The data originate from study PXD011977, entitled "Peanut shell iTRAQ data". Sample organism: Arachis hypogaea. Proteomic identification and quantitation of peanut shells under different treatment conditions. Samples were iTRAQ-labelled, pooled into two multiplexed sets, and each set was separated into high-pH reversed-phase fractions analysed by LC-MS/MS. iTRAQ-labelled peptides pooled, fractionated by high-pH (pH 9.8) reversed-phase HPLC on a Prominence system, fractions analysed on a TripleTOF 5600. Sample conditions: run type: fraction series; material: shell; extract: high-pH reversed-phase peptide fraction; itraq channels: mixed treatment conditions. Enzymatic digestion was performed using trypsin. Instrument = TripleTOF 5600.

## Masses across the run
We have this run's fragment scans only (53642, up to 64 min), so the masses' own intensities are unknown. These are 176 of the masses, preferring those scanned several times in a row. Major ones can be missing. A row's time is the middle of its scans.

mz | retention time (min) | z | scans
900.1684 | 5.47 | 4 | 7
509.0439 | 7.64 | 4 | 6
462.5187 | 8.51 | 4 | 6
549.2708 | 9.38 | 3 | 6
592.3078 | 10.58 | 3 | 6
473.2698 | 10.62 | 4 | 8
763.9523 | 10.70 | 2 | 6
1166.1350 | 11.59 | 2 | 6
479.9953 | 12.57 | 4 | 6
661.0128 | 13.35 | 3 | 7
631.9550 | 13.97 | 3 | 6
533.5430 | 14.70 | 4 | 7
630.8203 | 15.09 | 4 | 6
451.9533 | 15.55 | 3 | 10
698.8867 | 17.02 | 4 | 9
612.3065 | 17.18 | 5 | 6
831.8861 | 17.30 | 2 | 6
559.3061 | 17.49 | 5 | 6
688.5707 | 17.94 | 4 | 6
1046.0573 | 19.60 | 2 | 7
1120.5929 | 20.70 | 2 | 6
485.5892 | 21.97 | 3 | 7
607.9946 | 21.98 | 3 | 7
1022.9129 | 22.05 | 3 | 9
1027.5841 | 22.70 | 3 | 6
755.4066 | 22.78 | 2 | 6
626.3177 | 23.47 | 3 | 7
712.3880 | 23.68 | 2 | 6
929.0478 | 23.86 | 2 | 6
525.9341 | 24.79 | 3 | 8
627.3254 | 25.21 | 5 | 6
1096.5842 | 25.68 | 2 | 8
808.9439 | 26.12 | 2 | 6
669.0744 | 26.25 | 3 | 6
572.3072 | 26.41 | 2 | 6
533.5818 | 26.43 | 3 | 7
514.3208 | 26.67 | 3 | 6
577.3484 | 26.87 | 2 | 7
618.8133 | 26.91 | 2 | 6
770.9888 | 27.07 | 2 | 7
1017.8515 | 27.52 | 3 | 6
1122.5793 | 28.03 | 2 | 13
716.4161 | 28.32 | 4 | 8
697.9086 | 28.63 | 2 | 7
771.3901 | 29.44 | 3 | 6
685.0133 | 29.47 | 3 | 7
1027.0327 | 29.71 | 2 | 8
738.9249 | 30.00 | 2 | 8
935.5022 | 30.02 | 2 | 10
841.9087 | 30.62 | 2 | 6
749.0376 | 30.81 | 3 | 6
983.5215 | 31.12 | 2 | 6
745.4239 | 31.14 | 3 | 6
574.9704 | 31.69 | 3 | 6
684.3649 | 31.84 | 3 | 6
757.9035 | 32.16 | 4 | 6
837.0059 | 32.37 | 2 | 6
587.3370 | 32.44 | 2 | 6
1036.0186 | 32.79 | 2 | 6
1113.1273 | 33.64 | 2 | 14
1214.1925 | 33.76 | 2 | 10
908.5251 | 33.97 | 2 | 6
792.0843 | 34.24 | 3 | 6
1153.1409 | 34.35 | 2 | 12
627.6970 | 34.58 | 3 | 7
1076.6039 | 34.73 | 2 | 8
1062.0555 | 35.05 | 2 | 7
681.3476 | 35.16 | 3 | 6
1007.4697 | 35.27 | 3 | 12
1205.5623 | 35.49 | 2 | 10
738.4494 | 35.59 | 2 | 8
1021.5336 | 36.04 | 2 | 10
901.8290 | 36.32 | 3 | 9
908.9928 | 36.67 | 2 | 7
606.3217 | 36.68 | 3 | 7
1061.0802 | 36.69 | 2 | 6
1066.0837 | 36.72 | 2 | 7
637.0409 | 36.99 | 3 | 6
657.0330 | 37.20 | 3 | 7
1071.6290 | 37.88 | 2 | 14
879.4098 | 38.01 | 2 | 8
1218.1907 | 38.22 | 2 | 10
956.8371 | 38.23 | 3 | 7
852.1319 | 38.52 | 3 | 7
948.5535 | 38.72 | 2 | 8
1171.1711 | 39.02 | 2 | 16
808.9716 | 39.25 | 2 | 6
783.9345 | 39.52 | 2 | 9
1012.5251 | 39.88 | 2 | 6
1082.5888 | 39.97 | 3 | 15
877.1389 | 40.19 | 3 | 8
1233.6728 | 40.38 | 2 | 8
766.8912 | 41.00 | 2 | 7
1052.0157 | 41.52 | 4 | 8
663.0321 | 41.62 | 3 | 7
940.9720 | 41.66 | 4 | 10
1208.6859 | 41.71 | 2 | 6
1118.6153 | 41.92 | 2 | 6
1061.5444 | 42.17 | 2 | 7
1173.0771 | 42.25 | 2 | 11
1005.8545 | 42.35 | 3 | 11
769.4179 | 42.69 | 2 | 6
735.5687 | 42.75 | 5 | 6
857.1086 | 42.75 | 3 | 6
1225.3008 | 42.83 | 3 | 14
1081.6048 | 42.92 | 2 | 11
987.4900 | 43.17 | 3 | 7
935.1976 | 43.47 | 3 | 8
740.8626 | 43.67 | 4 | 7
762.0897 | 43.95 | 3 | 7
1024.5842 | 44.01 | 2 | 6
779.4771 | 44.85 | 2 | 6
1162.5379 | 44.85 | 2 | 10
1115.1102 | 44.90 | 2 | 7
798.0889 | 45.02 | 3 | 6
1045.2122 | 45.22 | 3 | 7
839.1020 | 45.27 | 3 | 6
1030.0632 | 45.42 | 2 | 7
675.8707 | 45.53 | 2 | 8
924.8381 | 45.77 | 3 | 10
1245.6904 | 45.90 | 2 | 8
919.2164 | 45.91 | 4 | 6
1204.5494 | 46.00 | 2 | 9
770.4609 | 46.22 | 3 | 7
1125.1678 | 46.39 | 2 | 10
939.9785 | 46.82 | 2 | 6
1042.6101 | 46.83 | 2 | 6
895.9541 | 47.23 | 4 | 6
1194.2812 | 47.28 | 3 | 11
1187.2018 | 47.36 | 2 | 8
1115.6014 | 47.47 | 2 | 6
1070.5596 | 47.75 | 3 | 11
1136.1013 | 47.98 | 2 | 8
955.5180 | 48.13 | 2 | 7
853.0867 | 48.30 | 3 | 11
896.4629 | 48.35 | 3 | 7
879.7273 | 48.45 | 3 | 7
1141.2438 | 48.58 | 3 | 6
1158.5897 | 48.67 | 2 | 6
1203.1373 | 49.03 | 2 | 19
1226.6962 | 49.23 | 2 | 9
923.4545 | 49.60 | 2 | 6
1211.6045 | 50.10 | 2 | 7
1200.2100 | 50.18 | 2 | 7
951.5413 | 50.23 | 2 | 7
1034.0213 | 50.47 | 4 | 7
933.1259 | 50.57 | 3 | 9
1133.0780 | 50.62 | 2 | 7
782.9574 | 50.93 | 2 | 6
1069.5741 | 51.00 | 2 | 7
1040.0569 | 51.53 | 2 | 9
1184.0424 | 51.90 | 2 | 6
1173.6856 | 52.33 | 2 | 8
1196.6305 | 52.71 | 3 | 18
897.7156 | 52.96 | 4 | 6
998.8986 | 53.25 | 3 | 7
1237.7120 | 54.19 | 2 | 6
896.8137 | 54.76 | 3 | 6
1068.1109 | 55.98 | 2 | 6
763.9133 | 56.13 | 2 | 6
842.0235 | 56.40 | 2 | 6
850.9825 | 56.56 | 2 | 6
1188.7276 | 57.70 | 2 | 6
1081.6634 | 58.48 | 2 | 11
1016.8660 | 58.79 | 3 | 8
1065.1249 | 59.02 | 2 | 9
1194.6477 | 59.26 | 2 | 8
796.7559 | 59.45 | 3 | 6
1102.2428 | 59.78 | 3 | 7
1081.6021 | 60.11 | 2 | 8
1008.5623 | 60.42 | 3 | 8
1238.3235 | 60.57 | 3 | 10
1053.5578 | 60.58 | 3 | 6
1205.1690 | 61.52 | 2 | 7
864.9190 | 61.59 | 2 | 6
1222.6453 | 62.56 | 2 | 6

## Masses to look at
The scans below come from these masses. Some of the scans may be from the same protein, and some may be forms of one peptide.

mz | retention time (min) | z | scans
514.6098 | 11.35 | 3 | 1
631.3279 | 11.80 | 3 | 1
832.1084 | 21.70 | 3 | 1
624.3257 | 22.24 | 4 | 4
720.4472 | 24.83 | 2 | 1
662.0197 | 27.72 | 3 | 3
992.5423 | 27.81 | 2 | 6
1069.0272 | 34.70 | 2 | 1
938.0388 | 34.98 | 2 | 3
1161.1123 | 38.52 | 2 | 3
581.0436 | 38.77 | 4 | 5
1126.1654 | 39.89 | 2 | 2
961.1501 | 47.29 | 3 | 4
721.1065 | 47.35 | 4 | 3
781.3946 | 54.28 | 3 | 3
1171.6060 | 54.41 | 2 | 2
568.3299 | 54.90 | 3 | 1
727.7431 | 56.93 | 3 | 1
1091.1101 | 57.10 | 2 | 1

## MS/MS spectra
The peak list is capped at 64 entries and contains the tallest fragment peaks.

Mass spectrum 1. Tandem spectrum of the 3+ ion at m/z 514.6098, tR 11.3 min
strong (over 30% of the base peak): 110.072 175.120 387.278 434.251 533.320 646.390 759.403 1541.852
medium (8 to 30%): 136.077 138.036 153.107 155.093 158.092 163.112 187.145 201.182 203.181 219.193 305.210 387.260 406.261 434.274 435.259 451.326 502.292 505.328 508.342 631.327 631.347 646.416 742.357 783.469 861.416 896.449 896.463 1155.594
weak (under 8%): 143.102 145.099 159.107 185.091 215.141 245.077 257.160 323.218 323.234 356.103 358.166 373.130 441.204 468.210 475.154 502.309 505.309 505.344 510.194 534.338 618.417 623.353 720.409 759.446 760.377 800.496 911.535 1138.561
Peptide candidates:
#1 (itraq8)-EVLHQEDLVR: 99%
Identified fragments:
y1 175.120
y3 387.278
y4 502.292
y5 631.347
y6 759.403
y7 896.463
b1 434.251
b2 533.320
b3 646.416
b4 783.469
b5 911.535
b7 1155.594
y1-NH3 158.092
y2-NH3 257.160
b7-NH3 1138.561
a1 406.261
a2 505.328
a3 618.417
ED internal 245.077
HQED internal 510.194
immonium H 110.072

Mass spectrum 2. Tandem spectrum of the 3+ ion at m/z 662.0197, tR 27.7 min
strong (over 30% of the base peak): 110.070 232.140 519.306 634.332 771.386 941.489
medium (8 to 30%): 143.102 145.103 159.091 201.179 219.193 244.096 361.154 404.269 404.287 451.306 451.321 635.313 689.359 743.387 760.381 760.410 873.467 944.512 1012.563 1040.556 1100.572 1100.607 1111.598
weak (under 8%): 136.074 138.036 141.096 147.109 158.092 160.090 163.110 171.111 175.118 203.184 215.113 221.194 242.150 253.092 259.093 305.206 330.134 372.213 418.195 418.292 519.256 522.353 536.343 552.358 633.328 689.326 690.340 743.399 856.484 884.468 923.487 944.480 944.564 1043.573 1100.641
Peptide candidates:
#1 (itraq8)-VDDHIGVAIAGLTADGR: 99%
Identified fragments:
y1 175.118
y2 232.140
y4 418.195
y5 519.256
y7 689.359
y8 760.381
y9 873.467
y10 944.512
y11 1043.573
y12 1100.607
b1 404.287
b2 519.306
b3 634.332
b4 771.386
b5 884.468
b6 941.489
b7 1040.556
b8 1111.598
y1-NH3 158.092
y2-NH3 215.113
y3-NH3 330.134
b6-H2O 923.487
a4 743.399
a5 856.484
a7 1012.563
IG internal 171.111
IAG internal 242.150
DH internal 253.092
immonium H 110.070

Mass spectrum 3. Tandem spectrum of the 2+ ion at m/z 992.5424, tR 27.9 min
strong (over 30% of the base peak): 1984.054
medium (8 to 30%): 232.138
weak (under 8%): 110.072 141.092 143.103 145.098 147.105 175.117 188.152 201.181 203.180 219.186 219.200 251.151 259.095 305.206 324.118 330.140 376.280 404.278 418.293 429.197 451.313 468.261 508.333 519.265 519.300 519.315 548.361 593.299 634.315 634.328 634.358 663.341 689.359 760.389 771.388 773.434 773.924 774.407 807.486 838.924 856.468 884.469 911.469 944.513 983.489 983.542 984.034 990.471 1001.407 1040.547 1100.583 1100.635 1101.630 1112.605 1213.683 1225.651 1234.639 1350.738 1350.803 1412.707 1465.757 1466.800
The same neutral mass as scan 2, in a different charge state and at about the same time. Recurring here: that scan's b5, b7, y1, y2, y7, y8, y10 and y12.
Peptide candidates:
#1 (itraq8)-VDDHIGVAIAGLTADGR: 99%
Identified fragments:
y1 175.117
y2 232.138
y7 689.359
y8 760.389
y10 944.513
y12 1100.583
y13 1213.683
y14 1350.738
y15 1465.757
b1 404.278
b2 519.315
b3 634.328
b4 771.388
b5 884.469
b7 1040.547
y3-NH3 330.140
a1 376.280
precursor-H2O 2+ 983.542
precursor-NH3 2+ 984.034
precursor 1984.054
immonium H 110.072

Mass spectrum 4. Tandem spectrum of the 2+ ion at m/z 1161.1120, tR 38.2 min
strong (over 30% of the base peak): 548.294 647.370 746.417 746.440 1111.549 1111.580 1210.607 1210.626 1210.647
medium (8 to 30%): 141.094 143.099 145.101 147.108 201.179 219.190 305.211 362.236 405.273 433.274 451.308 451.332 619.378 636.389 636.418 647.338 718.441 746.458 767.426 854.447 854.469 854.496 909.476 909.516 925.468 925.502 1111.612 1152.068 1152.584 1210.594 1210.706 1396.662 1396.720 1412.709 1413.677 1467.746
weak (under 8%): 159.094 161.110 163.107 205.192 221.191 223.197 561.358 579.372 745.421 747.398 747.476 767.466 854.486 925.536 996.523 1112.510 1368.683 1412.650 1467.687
Peptide candidates:
#1 (itraq8)-GADVVYSDVWASMGQK(itraq8): 99%
Identified fragments:
y2 579.372
y3 636.389
y4 767.426
y5 854.469
y6 925.502
y7 1111.580
y8 1210.647
y10 1412.709
b1 362.236
b2 433.274
b3 548.294
b4 647.370
b5 746.440
b6 909.516
b7 996.523
b8 1111.549
b9 1210.626
b10 1396.720
b11 1467.746
y3-NH3 619.378
a2 405.273
a5 718.441
precursor-NH3 2+ 1152.584
immonium W 159.094
tag ion 305.211

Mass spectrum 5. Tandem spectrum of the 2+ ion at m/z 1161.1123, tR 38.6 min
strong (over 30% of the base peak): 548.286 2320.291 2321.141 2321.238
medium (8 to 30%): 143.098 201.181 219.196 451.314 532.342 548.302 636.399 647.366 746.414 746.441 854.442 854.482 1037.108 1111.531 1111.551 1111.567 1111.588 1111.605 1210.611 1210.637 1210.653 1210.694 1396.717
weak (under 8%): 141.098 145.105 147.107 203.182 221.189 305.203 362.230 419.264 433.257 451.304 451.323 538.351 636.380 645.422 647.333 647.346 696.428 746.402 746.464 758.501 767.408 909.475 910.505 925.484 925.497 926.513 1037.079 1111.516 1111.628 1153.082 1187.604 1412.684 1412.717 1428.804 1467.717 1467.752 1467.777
Same precursor as scan 4 and at about the same time. Recurring here: scan 4's b10, b11, y3, y5, y6, y7, y8 and y10.
Peptide candidates:
#1 (itraq8)-GADVVYSDVWASMGQK(itraq8): 99%
Identified fragments:
y1 451.314
y3 636.399
y5 854.482
y6 925.497
y7 1111.588
y8 1210.653
y10 1412.717
b1 362.230
b3 548.302
b4 647.366
b5 746.441
b8 1111.551
b9 1210.637
b10 1396.717
b11 1467.752

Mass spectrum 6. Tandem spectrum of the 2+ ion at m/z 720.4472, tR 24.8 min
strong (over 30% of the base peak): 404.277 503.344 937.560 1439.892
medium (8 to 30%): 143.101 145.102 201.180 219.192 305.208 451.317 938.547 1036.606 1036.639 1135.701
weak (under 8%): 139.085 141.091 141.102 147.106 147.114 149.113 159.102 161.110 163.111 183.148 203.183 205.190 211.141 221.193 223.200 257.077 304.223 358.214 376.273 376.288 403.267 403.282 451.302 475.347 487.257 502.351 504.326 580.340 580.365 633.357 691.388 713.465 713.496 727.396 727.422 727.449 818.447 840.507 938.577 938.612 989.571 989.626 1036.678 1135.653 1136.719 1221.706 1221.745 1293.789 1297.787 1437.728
Peptide candidates:
#1 (itraq8)-VVPLFEK(itraq8): 99%
Identified fragments:
y1 451.317
y2 580.365
y3 727.422
y4 840.507
y5 937.560
y6 1036.639
b1 404.277
b2 503.344
b4 713.496
a1 376.288
a2 475.347
precursor 1439.892
tag ion 305.208

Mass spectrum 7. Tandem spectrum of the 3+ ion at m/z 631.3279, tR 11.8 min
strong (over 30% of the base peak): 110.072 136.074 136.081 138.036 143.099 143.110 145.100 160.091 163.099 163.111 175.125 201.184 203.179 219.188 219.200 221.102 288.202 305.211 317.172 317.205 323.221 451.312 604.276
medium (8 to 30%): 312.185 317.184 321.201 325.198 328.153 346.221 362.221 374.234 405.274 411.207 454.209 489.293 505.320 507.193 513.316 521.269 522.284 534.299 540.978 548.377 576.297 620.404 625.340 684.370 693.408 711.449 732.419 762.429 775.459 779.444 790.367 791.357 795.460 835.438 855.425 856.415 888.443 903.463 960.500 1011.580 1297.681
Peptide candidates: not identified

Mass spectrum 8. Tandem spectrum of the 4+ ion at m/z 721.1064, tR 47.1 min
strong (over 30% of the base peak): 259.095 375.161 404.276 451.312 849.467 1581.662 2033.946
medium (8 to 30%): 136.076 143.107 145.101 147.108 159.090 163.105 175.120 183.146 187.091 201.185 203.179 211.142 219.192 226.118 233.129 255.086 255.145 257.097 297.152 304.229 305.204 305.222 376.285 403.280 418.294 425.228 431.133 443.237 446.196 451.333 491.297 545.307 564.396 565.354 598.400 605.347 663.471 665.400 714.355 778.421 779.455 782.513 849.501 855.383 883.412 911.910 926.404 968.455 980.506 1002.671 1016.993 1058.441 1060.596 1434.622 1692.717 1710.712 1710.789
Peptide candidates:
#1 (itraq8)-VPYNAPLIQFSSWMGGDRDGNPR: 90%
Identified fragments:
y1 175.120
y4 443.237
y6 714.355
y13 1434.622
y14 1581.662
y15 2+ 855.383
y16 2+ 911.910
y17 2+ 968.455
y18 2+ 1016.993
b1 404.276
b4 778.421
b5 849.467
y2-NH3 255.145
y9-NH3 926.404
y15-NH3 1692.717
a1 376.285
PYN internal 375.161
immonium Y 136.076
immonium W 159.090

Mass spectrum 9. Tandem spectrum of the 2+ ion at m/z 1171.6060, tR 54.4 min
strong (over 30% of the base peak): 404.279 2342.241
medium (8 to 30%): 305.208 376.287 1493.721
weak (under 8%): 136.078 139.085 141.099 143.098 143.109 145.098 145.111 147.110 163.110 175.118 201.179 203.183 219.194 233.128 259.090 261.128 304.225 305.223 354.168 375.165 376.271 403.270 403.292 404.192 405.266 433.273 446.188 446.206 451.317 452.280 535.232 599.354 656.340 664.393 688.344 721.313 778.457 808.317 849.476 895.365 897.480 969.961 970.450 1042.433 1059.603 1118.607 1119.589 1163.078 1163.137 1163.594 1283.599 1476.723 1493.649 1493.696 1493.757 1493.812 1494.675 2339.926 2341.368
Against scan 8, the neutral mass is about 539.20 Da lighter. The peaks in common include scan 8's b1, b5 and y1.
Peptide candidates:
#1 (itraq8)-VPYNAPLIQFSSWMGGDR: 99%
Identified fragments:
y1 175.118
y4 404.192
y5 535.232
y6 721.313
y8 895.365
y9 1042.433
y11 1283.599
y13 1493.721
y17 2+ 969.961
b1 404.279
b3 664.393
b5 849.476
b7 1059.603
y13-NH3 1476.723
a1 376.287
precursor-NH3 2+ 1163.078
PYN internal 375.165
PYNA internal 446.206
PLIQF internal 599.354
PYNAPL internal 656.340
immonium Y 136.078

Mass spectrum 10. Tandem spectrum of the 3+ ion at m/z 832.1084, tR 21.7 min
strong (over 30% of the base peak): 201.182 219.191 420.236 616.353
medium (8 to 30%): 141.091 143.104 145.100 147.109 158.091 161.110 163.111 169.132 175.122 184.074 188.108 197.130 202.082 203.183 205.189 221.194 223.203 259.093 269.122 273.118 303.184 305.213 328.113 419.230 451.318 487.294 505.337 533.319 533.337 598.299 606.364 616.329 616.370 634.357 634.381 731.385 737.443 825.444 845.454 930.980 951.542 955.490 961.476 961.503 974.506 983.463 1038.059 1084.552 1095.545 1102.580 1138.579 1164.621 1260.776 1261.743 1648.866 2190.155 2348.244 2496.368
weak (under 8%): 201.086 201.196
Peptide candidates:
#1 (itraq8)-DITPDDK(itraq8)QELDEALQR: 99%
Identified fragments:
y1 175.122
y4 487.294
y5 616.353
y11 1648.866
y13 2+ 930.980
y15 2+ 1038.059
b1 420.236
b2 533.319
b3 634.381
b6 961.476
y1-NH3 158.091
y8-H2O 955.490
a2 505.337
PDD internal 328.113
tag ion 305.213

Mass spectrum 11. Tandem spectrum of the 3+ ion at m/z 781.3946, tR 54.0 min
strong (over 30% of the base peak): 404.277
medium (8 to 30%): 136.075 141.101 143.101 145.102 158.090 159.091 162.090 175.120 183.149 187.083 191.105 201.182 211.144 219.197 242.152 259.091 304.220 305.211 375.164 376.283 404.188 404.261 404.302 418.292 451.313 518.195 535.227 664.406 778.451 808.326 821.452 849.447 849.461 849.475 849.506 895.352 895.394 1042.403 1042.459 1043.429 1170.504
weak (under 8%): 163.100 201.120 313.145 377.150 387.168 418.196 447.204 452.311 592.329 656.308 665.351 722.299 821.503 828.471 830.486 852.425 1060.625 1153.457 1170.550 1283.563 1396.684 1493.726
The same neutral mass as scan 9, in a different charge state and at about the same time. Shared peaks include scan 9's b1, b3, b5, y1, y4, y5 and y13.
Peptide candidates:
#1 (itraq8)-VPYNAPLIQFSSWMGGDR: 99%
Identified fragments:
y1 175.120
y4 404.188
y5 535.227
y7 808.326
y9 1042.459
y10 1170.504
y11 1283.563
y12 1396.684
y13 1493.726
b1 404.277
b3 664.406
b4 778.451
b5 849.475
y1-NH3 158.090
y4-NH3 387.168
y5-NH3 518.195
y10-NH3 1153.457
a1 376.283
PL-CO internal 183.149
PL internal 211.144
IQ internal 242.152
immonium Y 136.075
immonium W 159.091
tag ion 305.211

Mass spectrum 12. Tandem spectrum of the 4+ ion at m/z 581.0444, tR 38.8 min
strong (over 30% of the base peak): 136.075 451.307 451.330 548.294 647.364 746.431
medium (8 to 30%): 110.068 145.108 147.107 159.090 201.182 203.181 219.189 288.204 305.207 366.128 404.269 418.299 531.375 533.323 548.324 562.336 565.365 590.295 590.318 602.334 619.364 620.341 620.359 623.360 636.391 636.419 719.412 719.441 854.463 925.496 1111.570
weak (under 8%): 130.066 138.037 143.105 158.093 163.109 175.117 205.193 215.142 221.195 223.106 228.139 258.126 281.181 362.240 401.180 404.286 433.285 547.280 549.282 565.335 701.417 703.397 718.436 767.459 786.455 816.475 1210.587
The same neutral mass as scan 4, at another charge. Shared peaks include scan 4's b1, b3, b4, b5, b8, y3, y5 and y6.
Peptide candidates:
#1 (itraq8)-GADVVYSDVWASMGQK(itraq8): 99%
Identified fragments:
y1 451.307
y3 636.391
y5 854.463
y6 925.496
b1 362.240
b3 548.294
b4 647.364
b5 746.431
b8 1111.570
y2-NH3 562.336
y3-NH3 619.364
y7-H2O 2+ 547.280
a5 718.436
YSD internal 366.128
DVW internal 401.180
immonium Y 136.075
immonium W 159.090

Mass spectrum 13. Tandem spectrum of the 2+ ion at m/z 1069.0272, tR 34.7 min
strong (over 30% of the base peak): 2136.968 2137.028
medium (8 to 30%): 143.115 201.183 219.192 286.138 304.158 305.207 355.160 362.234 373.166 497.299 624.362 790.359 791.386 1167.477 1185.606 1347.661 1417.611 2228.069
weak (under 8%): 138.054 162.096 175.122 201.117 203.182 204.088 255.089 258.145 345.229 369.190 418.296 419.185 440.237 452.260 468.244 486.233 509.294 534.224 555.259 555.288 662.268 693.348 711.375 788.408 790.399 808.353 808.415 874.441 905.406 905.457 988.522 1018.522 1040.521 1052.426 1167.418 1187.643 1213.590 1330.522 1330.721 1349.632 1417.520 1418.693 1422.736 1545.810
Peptide candidates:
#1 (itraq8)-GYVYSNMLDAQMDAVR: 90%
Identified fragments:
y1 175.122
y3 345.229
y7 790.399
y8 905.406
b1 362.234
b3 624.362
b6 988.522
b9 1347.661
b10 1418.693
a2 497.299

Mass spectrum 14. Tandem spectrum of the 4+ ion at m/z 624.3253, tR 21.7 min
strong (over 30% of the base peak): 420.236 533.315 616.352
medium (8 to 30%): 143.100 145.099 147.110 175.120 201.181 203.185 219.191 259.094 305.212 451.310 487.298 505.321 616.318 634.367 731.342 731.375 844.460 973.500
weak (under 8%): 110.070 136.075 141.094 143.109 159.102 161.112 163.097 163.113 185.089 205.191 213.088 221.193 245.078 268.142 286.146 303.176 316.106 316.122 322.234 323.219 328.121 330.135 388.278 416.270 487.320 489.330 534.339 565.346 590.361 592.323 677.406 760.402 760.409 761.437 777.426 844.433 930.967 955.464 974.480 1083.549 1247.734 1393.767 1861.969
Same neutral mass as scan 10, at another charge and at about the same time. Shared peaks include scan 10's b1, b2, b3, y1, y4, y5 and y13 2+.
Peptide candidates:
#1 (itraq8)-DITPDDK(itraq8)QELDEALQR: 99%
Identified fragments:
y1 175.120
y2 303.176
y4 487.298
y5 616.352
y6 731.375
y7 844.460
y8 973.500
y13 2+ 930.967
b1 420.236
b2 533.315
b3 634.367
b7 1393.767
b8 2+ 761.437
y2-NH3 286.146
y9-H2O 1083.549
b11-NH3 1861.969
a2 505.321
PD internal 213.088
DE internal 245.078
PDDK(itraq8) internal 760.409
tag ion 305.212

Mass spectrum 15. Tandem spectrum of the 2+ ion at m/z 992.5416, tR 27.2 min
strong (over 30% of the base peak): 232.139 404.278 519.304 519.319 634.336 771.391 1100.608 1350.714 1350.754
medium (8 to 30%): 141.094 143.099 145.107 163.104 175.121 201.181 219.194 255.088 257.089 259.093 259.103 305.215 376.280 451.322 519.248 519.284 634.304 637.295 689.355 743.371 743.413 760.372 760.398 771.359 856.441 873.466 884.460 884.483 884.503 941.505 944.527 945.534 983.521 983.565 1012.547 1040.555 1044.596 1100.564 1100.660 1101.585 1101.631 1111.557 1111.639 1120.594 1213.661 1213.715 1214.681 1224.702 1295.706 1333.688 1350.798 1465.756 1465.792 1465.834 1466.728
The same precursor as scan 3. Recurring here: scan 3's b7, y1, y2, y7, y8, y10, y12 and y14.
Peptide candidates:
#1 (itraq8)-VDDHIGVAIAGLTADGR: 99%
Identified fragments:
y1 175.121
y2 232.139
y5 519.248
y7 689.355
y8 760.398
y9 873.466
y10 944.527
y12 1100.608
y14 1350.754
y15 1465.792
b1 404.278
b2 519.304
b3 634.336
b4 771.391
b5 884.483
b6 941.505
b7 1040.555
b9 1224.702
b10 1295.706
b12 1465.834
y8-NH3 743.371
y9-NH3 856.441
a1 376.280
precursor-H2O 2+ 983.521
tag ion 305.215

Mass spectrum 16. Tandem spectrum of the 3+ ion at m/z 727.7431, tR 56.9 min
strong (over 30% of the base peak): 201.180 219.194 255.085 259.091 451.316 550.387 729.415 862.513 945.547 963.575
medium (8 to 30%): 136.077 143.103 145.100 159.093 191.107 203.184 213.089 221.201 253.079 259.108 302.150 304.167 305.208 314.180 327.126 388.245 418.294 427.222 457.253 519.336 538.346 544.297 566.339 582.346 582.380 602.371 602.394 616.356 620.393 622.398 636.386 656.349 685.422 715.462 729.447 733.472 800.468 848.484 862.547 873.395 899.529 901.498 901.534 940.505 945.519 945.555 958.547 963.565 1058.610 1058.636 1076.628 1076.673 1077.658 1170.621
Peptide candidates:
#1 (itraq8)-TLTLETLFGTAFMK(itraq8): 99%
Identified fragments:
y1 451.316
y2 582.346
y3 729.415
y4 800.468
y5 901.498
y6 958.547
b2 519.336
b3 620.393
b4 733.472
b5 862.513
b6 963.565
b7 1076.628
y6-H2O 940.505
y7-H2O 2+ 544.297
b3-H2O 602.371
b4-H2O 715.462
b6-H2O 945.555
b7-H2O 1058.636

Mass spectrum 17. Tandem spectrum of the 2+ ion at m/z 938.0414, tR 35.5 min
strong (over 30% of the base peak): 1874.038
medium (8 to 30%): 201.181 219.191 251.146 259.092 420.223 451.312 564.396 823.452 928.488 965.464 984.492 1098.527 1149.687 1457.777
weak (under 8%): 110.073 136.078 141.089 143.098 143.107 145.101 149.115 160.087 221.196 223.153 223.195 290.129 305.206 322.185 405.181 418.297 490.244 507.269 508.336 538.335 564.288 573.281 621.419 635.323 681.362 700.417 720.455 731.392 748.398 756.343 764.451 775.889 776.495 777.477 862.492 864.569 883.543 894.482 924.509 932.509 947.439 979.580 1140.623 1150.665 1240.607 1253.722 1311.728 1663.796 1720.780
Peptide candidates:
#1 LHAQNAIMLYVLGK(itraq8): 99%
Identified fragments:
y1 451.312
y2 508.336
y3 621.419
y5 883.543
b2 251.146
b3 322.185
b5 564.288
b6 635.323
b7 748.398
b7-NH3 731.392
a2 223.153
immonium H 110.073
immonium Y 136.078

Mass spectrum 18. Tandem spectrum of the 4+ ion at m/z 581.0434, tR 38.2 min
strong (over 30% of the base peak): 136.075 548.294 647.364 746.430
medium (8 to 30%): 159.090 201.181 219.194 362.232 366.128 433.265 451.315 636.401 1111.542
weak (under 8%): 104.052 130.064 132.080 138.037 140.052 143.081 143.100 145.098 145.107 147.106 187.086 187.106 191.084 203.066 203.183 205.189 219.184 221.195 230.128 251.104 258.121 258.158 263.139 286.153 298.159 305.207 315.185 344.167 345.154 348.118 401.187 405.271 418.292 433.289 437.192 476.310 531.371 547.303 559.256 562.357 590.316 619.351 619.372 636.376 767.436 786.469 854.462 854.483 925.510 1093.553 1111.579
The same precursor as scan 12. Recurring here: scan 12's b1, b3, b4, b5, y1, y3, y5 and y6.
Peptide candidates:
#1 (itraq8)-GADVVYSDVWASMGQK(itraq8): 99%
Identified fragments:
y1 451.315
y3 636.401
y4 767.436
y5 854.462
y6 925.510
y7 1111.579
b1 362.232
b2 433.265
b3 548.294
b4 647.364
b5 746.430
b8 1111.542
y2-NH3 562.357
y3-NH3 619.372
b8-H2O 1093.553
a2 405.271
SD internal 203.066
WA-CO internal 230.128
WA internal 258.121
VW-CO internal 258.158
VY internal 263.139
VW internal 286.153
WAS internal 345.154
YSD-H2O internal 348.118
YSD internal 366.128
immonium M 104.052
immonium Y 136.075
immonium W 159.090

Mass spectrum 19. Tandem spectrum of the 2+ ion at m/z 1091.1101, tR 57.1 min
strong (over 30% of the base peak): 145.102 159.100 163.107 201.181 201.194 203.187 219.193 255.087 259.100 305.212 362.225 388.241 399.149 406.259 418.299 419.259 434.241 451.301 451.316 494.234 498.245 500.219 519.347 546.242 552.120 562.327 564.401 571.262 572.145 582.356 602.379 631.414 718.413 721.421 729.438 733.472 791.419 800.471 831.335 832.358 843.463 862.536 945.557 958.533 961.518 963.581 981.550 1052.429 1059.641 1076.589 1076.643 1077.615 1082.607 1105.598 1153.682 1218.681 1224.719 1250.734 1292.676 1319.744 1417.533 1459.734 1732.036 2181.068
Same neutral mass as scan 16, at another charge and at about the same time. Recurring here: that scan's b2, b4, b6, b7, y1, y2, y4 and y6.
Peptide candidates:
#1 (itraq8)-TLTLETLFGTAFMK(itraq8): 99%
Identified fragments:
y1 451.316
y2 582.356
y3 729.438
y4 800.471
y6 958.533
y7 1105.598
y8 1218.681
y9 1319.744
b1 406.259
b2 519.347
b4 733.472
b5 862.536
b6 963.581
b7 1076.643
b3-H2O 602.379
b6-H2O 945.557
precursor-NH3 2+ 1082.607
tag ion 305.212

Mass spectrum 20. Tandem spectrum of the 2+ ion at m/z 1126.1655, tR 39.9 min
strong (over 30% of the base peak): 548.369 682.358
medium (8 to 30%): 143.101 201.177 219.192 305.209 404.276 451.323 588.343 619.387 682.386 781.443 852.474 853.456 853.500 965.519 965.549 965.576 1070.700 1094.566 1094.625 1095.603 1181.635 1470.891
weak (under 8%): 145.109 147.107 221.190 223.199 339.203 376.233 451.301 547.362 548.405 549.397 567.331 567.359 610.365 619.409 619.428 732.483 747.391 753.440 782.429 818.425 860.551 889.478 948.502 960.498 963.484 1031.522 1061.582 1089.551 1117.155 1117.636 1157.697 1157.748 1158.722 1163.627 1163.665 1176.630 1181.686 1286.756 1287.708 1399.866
Peptide candidates:
#1 (itraq8)-VYDVAIESPLQLAPK(itraq8): 99%
Identified fragments:
y1 451.323
y2 548.369
y3 619.409
y4 732.483
y5 860.551
y7 1070.700
y8 1157.697
y9 1286.756
y10 1399.866
y11 1470.891
b1 404.276
b3 682.358
b4 781.443
b5 852.474
b6 965.549
b7 1094.625
b8 1181.635
b8-H2O 1163.627
a4 753.440
precursor-H2O 2+ 1117.155
precursor-NH3 2+ 1117.636
PLQ internal 339.203

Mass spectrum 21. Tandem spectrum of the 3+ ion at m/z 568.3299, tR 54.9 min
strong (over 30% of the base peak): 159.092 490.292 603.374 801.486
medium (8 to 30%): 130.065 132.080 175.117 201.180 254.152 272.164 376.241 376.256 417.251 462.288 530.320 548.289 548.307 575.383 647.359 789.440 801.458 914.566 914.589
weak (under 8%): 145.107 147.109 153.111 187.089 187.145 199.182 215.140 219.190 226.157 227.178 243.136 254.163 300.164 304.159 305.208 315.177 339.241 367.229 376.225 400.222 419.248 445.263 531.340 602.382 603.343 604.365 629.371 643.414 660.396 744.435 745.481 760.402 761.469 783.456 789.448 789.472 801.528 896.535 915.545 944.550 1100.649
Peptide candidates:
#1 (itraq8)-ANIWLGTLLLER: 99%
Identified fragments:
y1 175.117
y2 304.159
y3 417.251
y4 530.320
y5 643.414
y7 801.486
y8 914.566
y9 1100.649
b1 376.256
b2 490.292
b3 603.374
b4 789.448
y3-NH3 400.222
a3 575.383
TL-CO internal 187.145
TL internal 215.140
LE internal 243.136
immonium W 159.092

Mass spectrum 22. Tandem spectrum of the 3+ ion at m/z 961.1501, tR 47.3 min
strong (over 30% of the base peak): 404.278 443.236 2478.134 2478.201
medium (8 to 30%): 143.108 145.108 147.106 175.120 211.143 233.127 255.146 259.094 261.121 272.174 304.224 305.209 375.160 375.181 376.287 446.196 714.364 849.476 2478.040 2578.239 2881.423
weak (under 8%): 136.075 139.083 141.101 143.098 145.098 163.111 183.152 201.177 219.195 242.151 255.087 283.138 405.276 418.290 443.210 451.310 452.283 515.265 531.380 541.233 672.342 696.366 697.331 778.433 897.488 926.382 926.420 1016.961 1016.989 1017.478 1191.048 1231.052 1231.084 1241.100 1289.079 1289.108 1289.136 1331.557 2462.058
The same neutral mass as scan 8, at another charge and at about the same time. Recurring here: that scan's b1, b4, b5, y1, y4, y6 and y18 2+.
Peptide candidates:
#1 (itraq8)-VPYNAPLIQFSSWMGGDRDGNPR: 90%
Identified fragments:
y1 175.120
y2 272.174
y4 443.236
y6 714.364
y18 2+ 1016.989
y21 2+ 1191.048
y22 2478.134
b1 404.278
b4 778.433
b5 849.476
y2-NH3 255.146
y5-NH3 541.233
y6-H2O 696.366
y6-NH3 697.331
y9-NH3 926.420
y22-NH3 2+ 1231.084
b20-H2O 2478.201
a1 376.287
precursor 2881.423
PL internal 211.143
PY-CO internal 233.127
IQ internal 242.151
PY internal 261.121
NAP internal 283.138
PLIQ internal 452.283
immonium Y 136.075

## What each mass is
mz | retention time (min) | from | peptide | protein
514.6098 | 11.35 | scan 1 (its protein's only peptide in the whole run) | (itraq8)-EVLHQEDLVR | AAA+ ATPase domain-containing protein (A0A445E465) (rests on one peptide)
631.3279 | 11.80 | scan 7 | no label | -
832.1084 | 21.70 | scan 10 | (itraq8)-DITPDDK(itraq8)QELDEALQR | a variant or close relative of phosphoenolpyruvate carboxylase (C9W977)
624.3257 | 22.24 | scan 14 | (itraq8)-DITPDDK(itraq8)QELDEALQR | a variant or close relative of phosphoenolpyruvate carboxylase (C9W977)
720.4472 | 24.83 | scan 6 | (itraq8)-VVPLFEK(itraq8) | phosphoenolpyruvate carboxylase (C9W977)
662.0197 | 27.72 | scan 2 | (itraq8)-VDDHIGVAIAGLTADGR | ornithine carbamoyltransferase (A0A444YWV9)
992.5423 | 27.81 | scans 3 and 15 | (itraq8)-VDDHIGVAIAGLTADGR | ornithine carbamoyltransferase (A0A444YWV9)
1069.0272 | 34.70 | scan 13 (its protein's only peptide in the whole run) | (itraq8)-GYVYSNMLDAQMDAVR | glucan endo-1,3-beta-D-glucosidase (A0A445BRR3) (rests on one peptide)
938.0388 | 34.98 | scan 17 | LHAQNAIMLYVLGK(itraq8) | ornithine carbamoyltransferase (A0A444YWV9)
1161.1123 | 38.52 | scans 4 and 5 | (itraq8)-GADVVYSDVWASMGQK(itraq8) | ornithine carbamoyltransferase (A0A444YWV9)
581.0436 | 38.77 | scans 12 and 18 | (itraq8)-GADVVYSDVWASMGQK(itraq8) | ornithine carbamoyltransferase (A0A444YWV9)
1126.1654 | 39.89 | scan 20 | (itraq8)-VYDVAIESPLQLAPK(itraq8) | Threonine dehydratase (A0A445E7H4)
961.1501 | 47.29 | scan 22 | (itraq8)-VPYNAPLIQFSSWMGGDRDGNPR | phosphoenolpyruvate carboxylase (C9W977)
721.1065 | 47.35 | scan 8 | (itraq8)-VPYNAPLIQFSSWMGGDRDGNPR | phosphoenolpyruvate carboxylase (C9W977)
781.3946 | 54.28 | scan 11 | (itraq8)-VPYNAPLIQFSSWMGGDR | phosphoenolpyruvate carboxylase (C9W977)
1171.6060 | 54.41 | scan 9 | (itraq8)-VPYNAPLIQFSSWMGGDR | phosphoenolpyruvate carboxylase (C9W977)
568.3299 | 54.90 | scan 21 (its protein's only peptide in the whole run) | (itraq8)-ANIWLGTLLLER | COBW domain-containing protein (A0A6B9VBU7) (rests on one peptide)
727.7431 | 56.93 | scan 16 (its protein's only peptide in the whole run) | (itraq8)-TLTLETLFGTAFMK(itraq8) | Uncharacterized protein (A0A445DCW0) (rests on one peptide)
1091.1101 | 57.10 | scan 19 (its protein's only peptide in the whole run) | (itraq8)-TLTLETLFGTAFMK(itraq8) | Uncharacterized protein (A0A445DCW0) (rests on one peptide)

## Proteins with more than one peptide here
- Scans 2, 3, 4, 5, 12, 15, 17 and 18: 3 peptides of ornithine carbamoyltransferase (Ahy_B06g086135, A0A444YWV9). These scans cover residues 349-364, 425-438 and 501-517 of its 714 residues.
- Scans 6, 8, 9, 10, 11, 14 and 22: 4 peptides of phosphoenolpyruvate carboxylase (C9W977) or of its close relatives.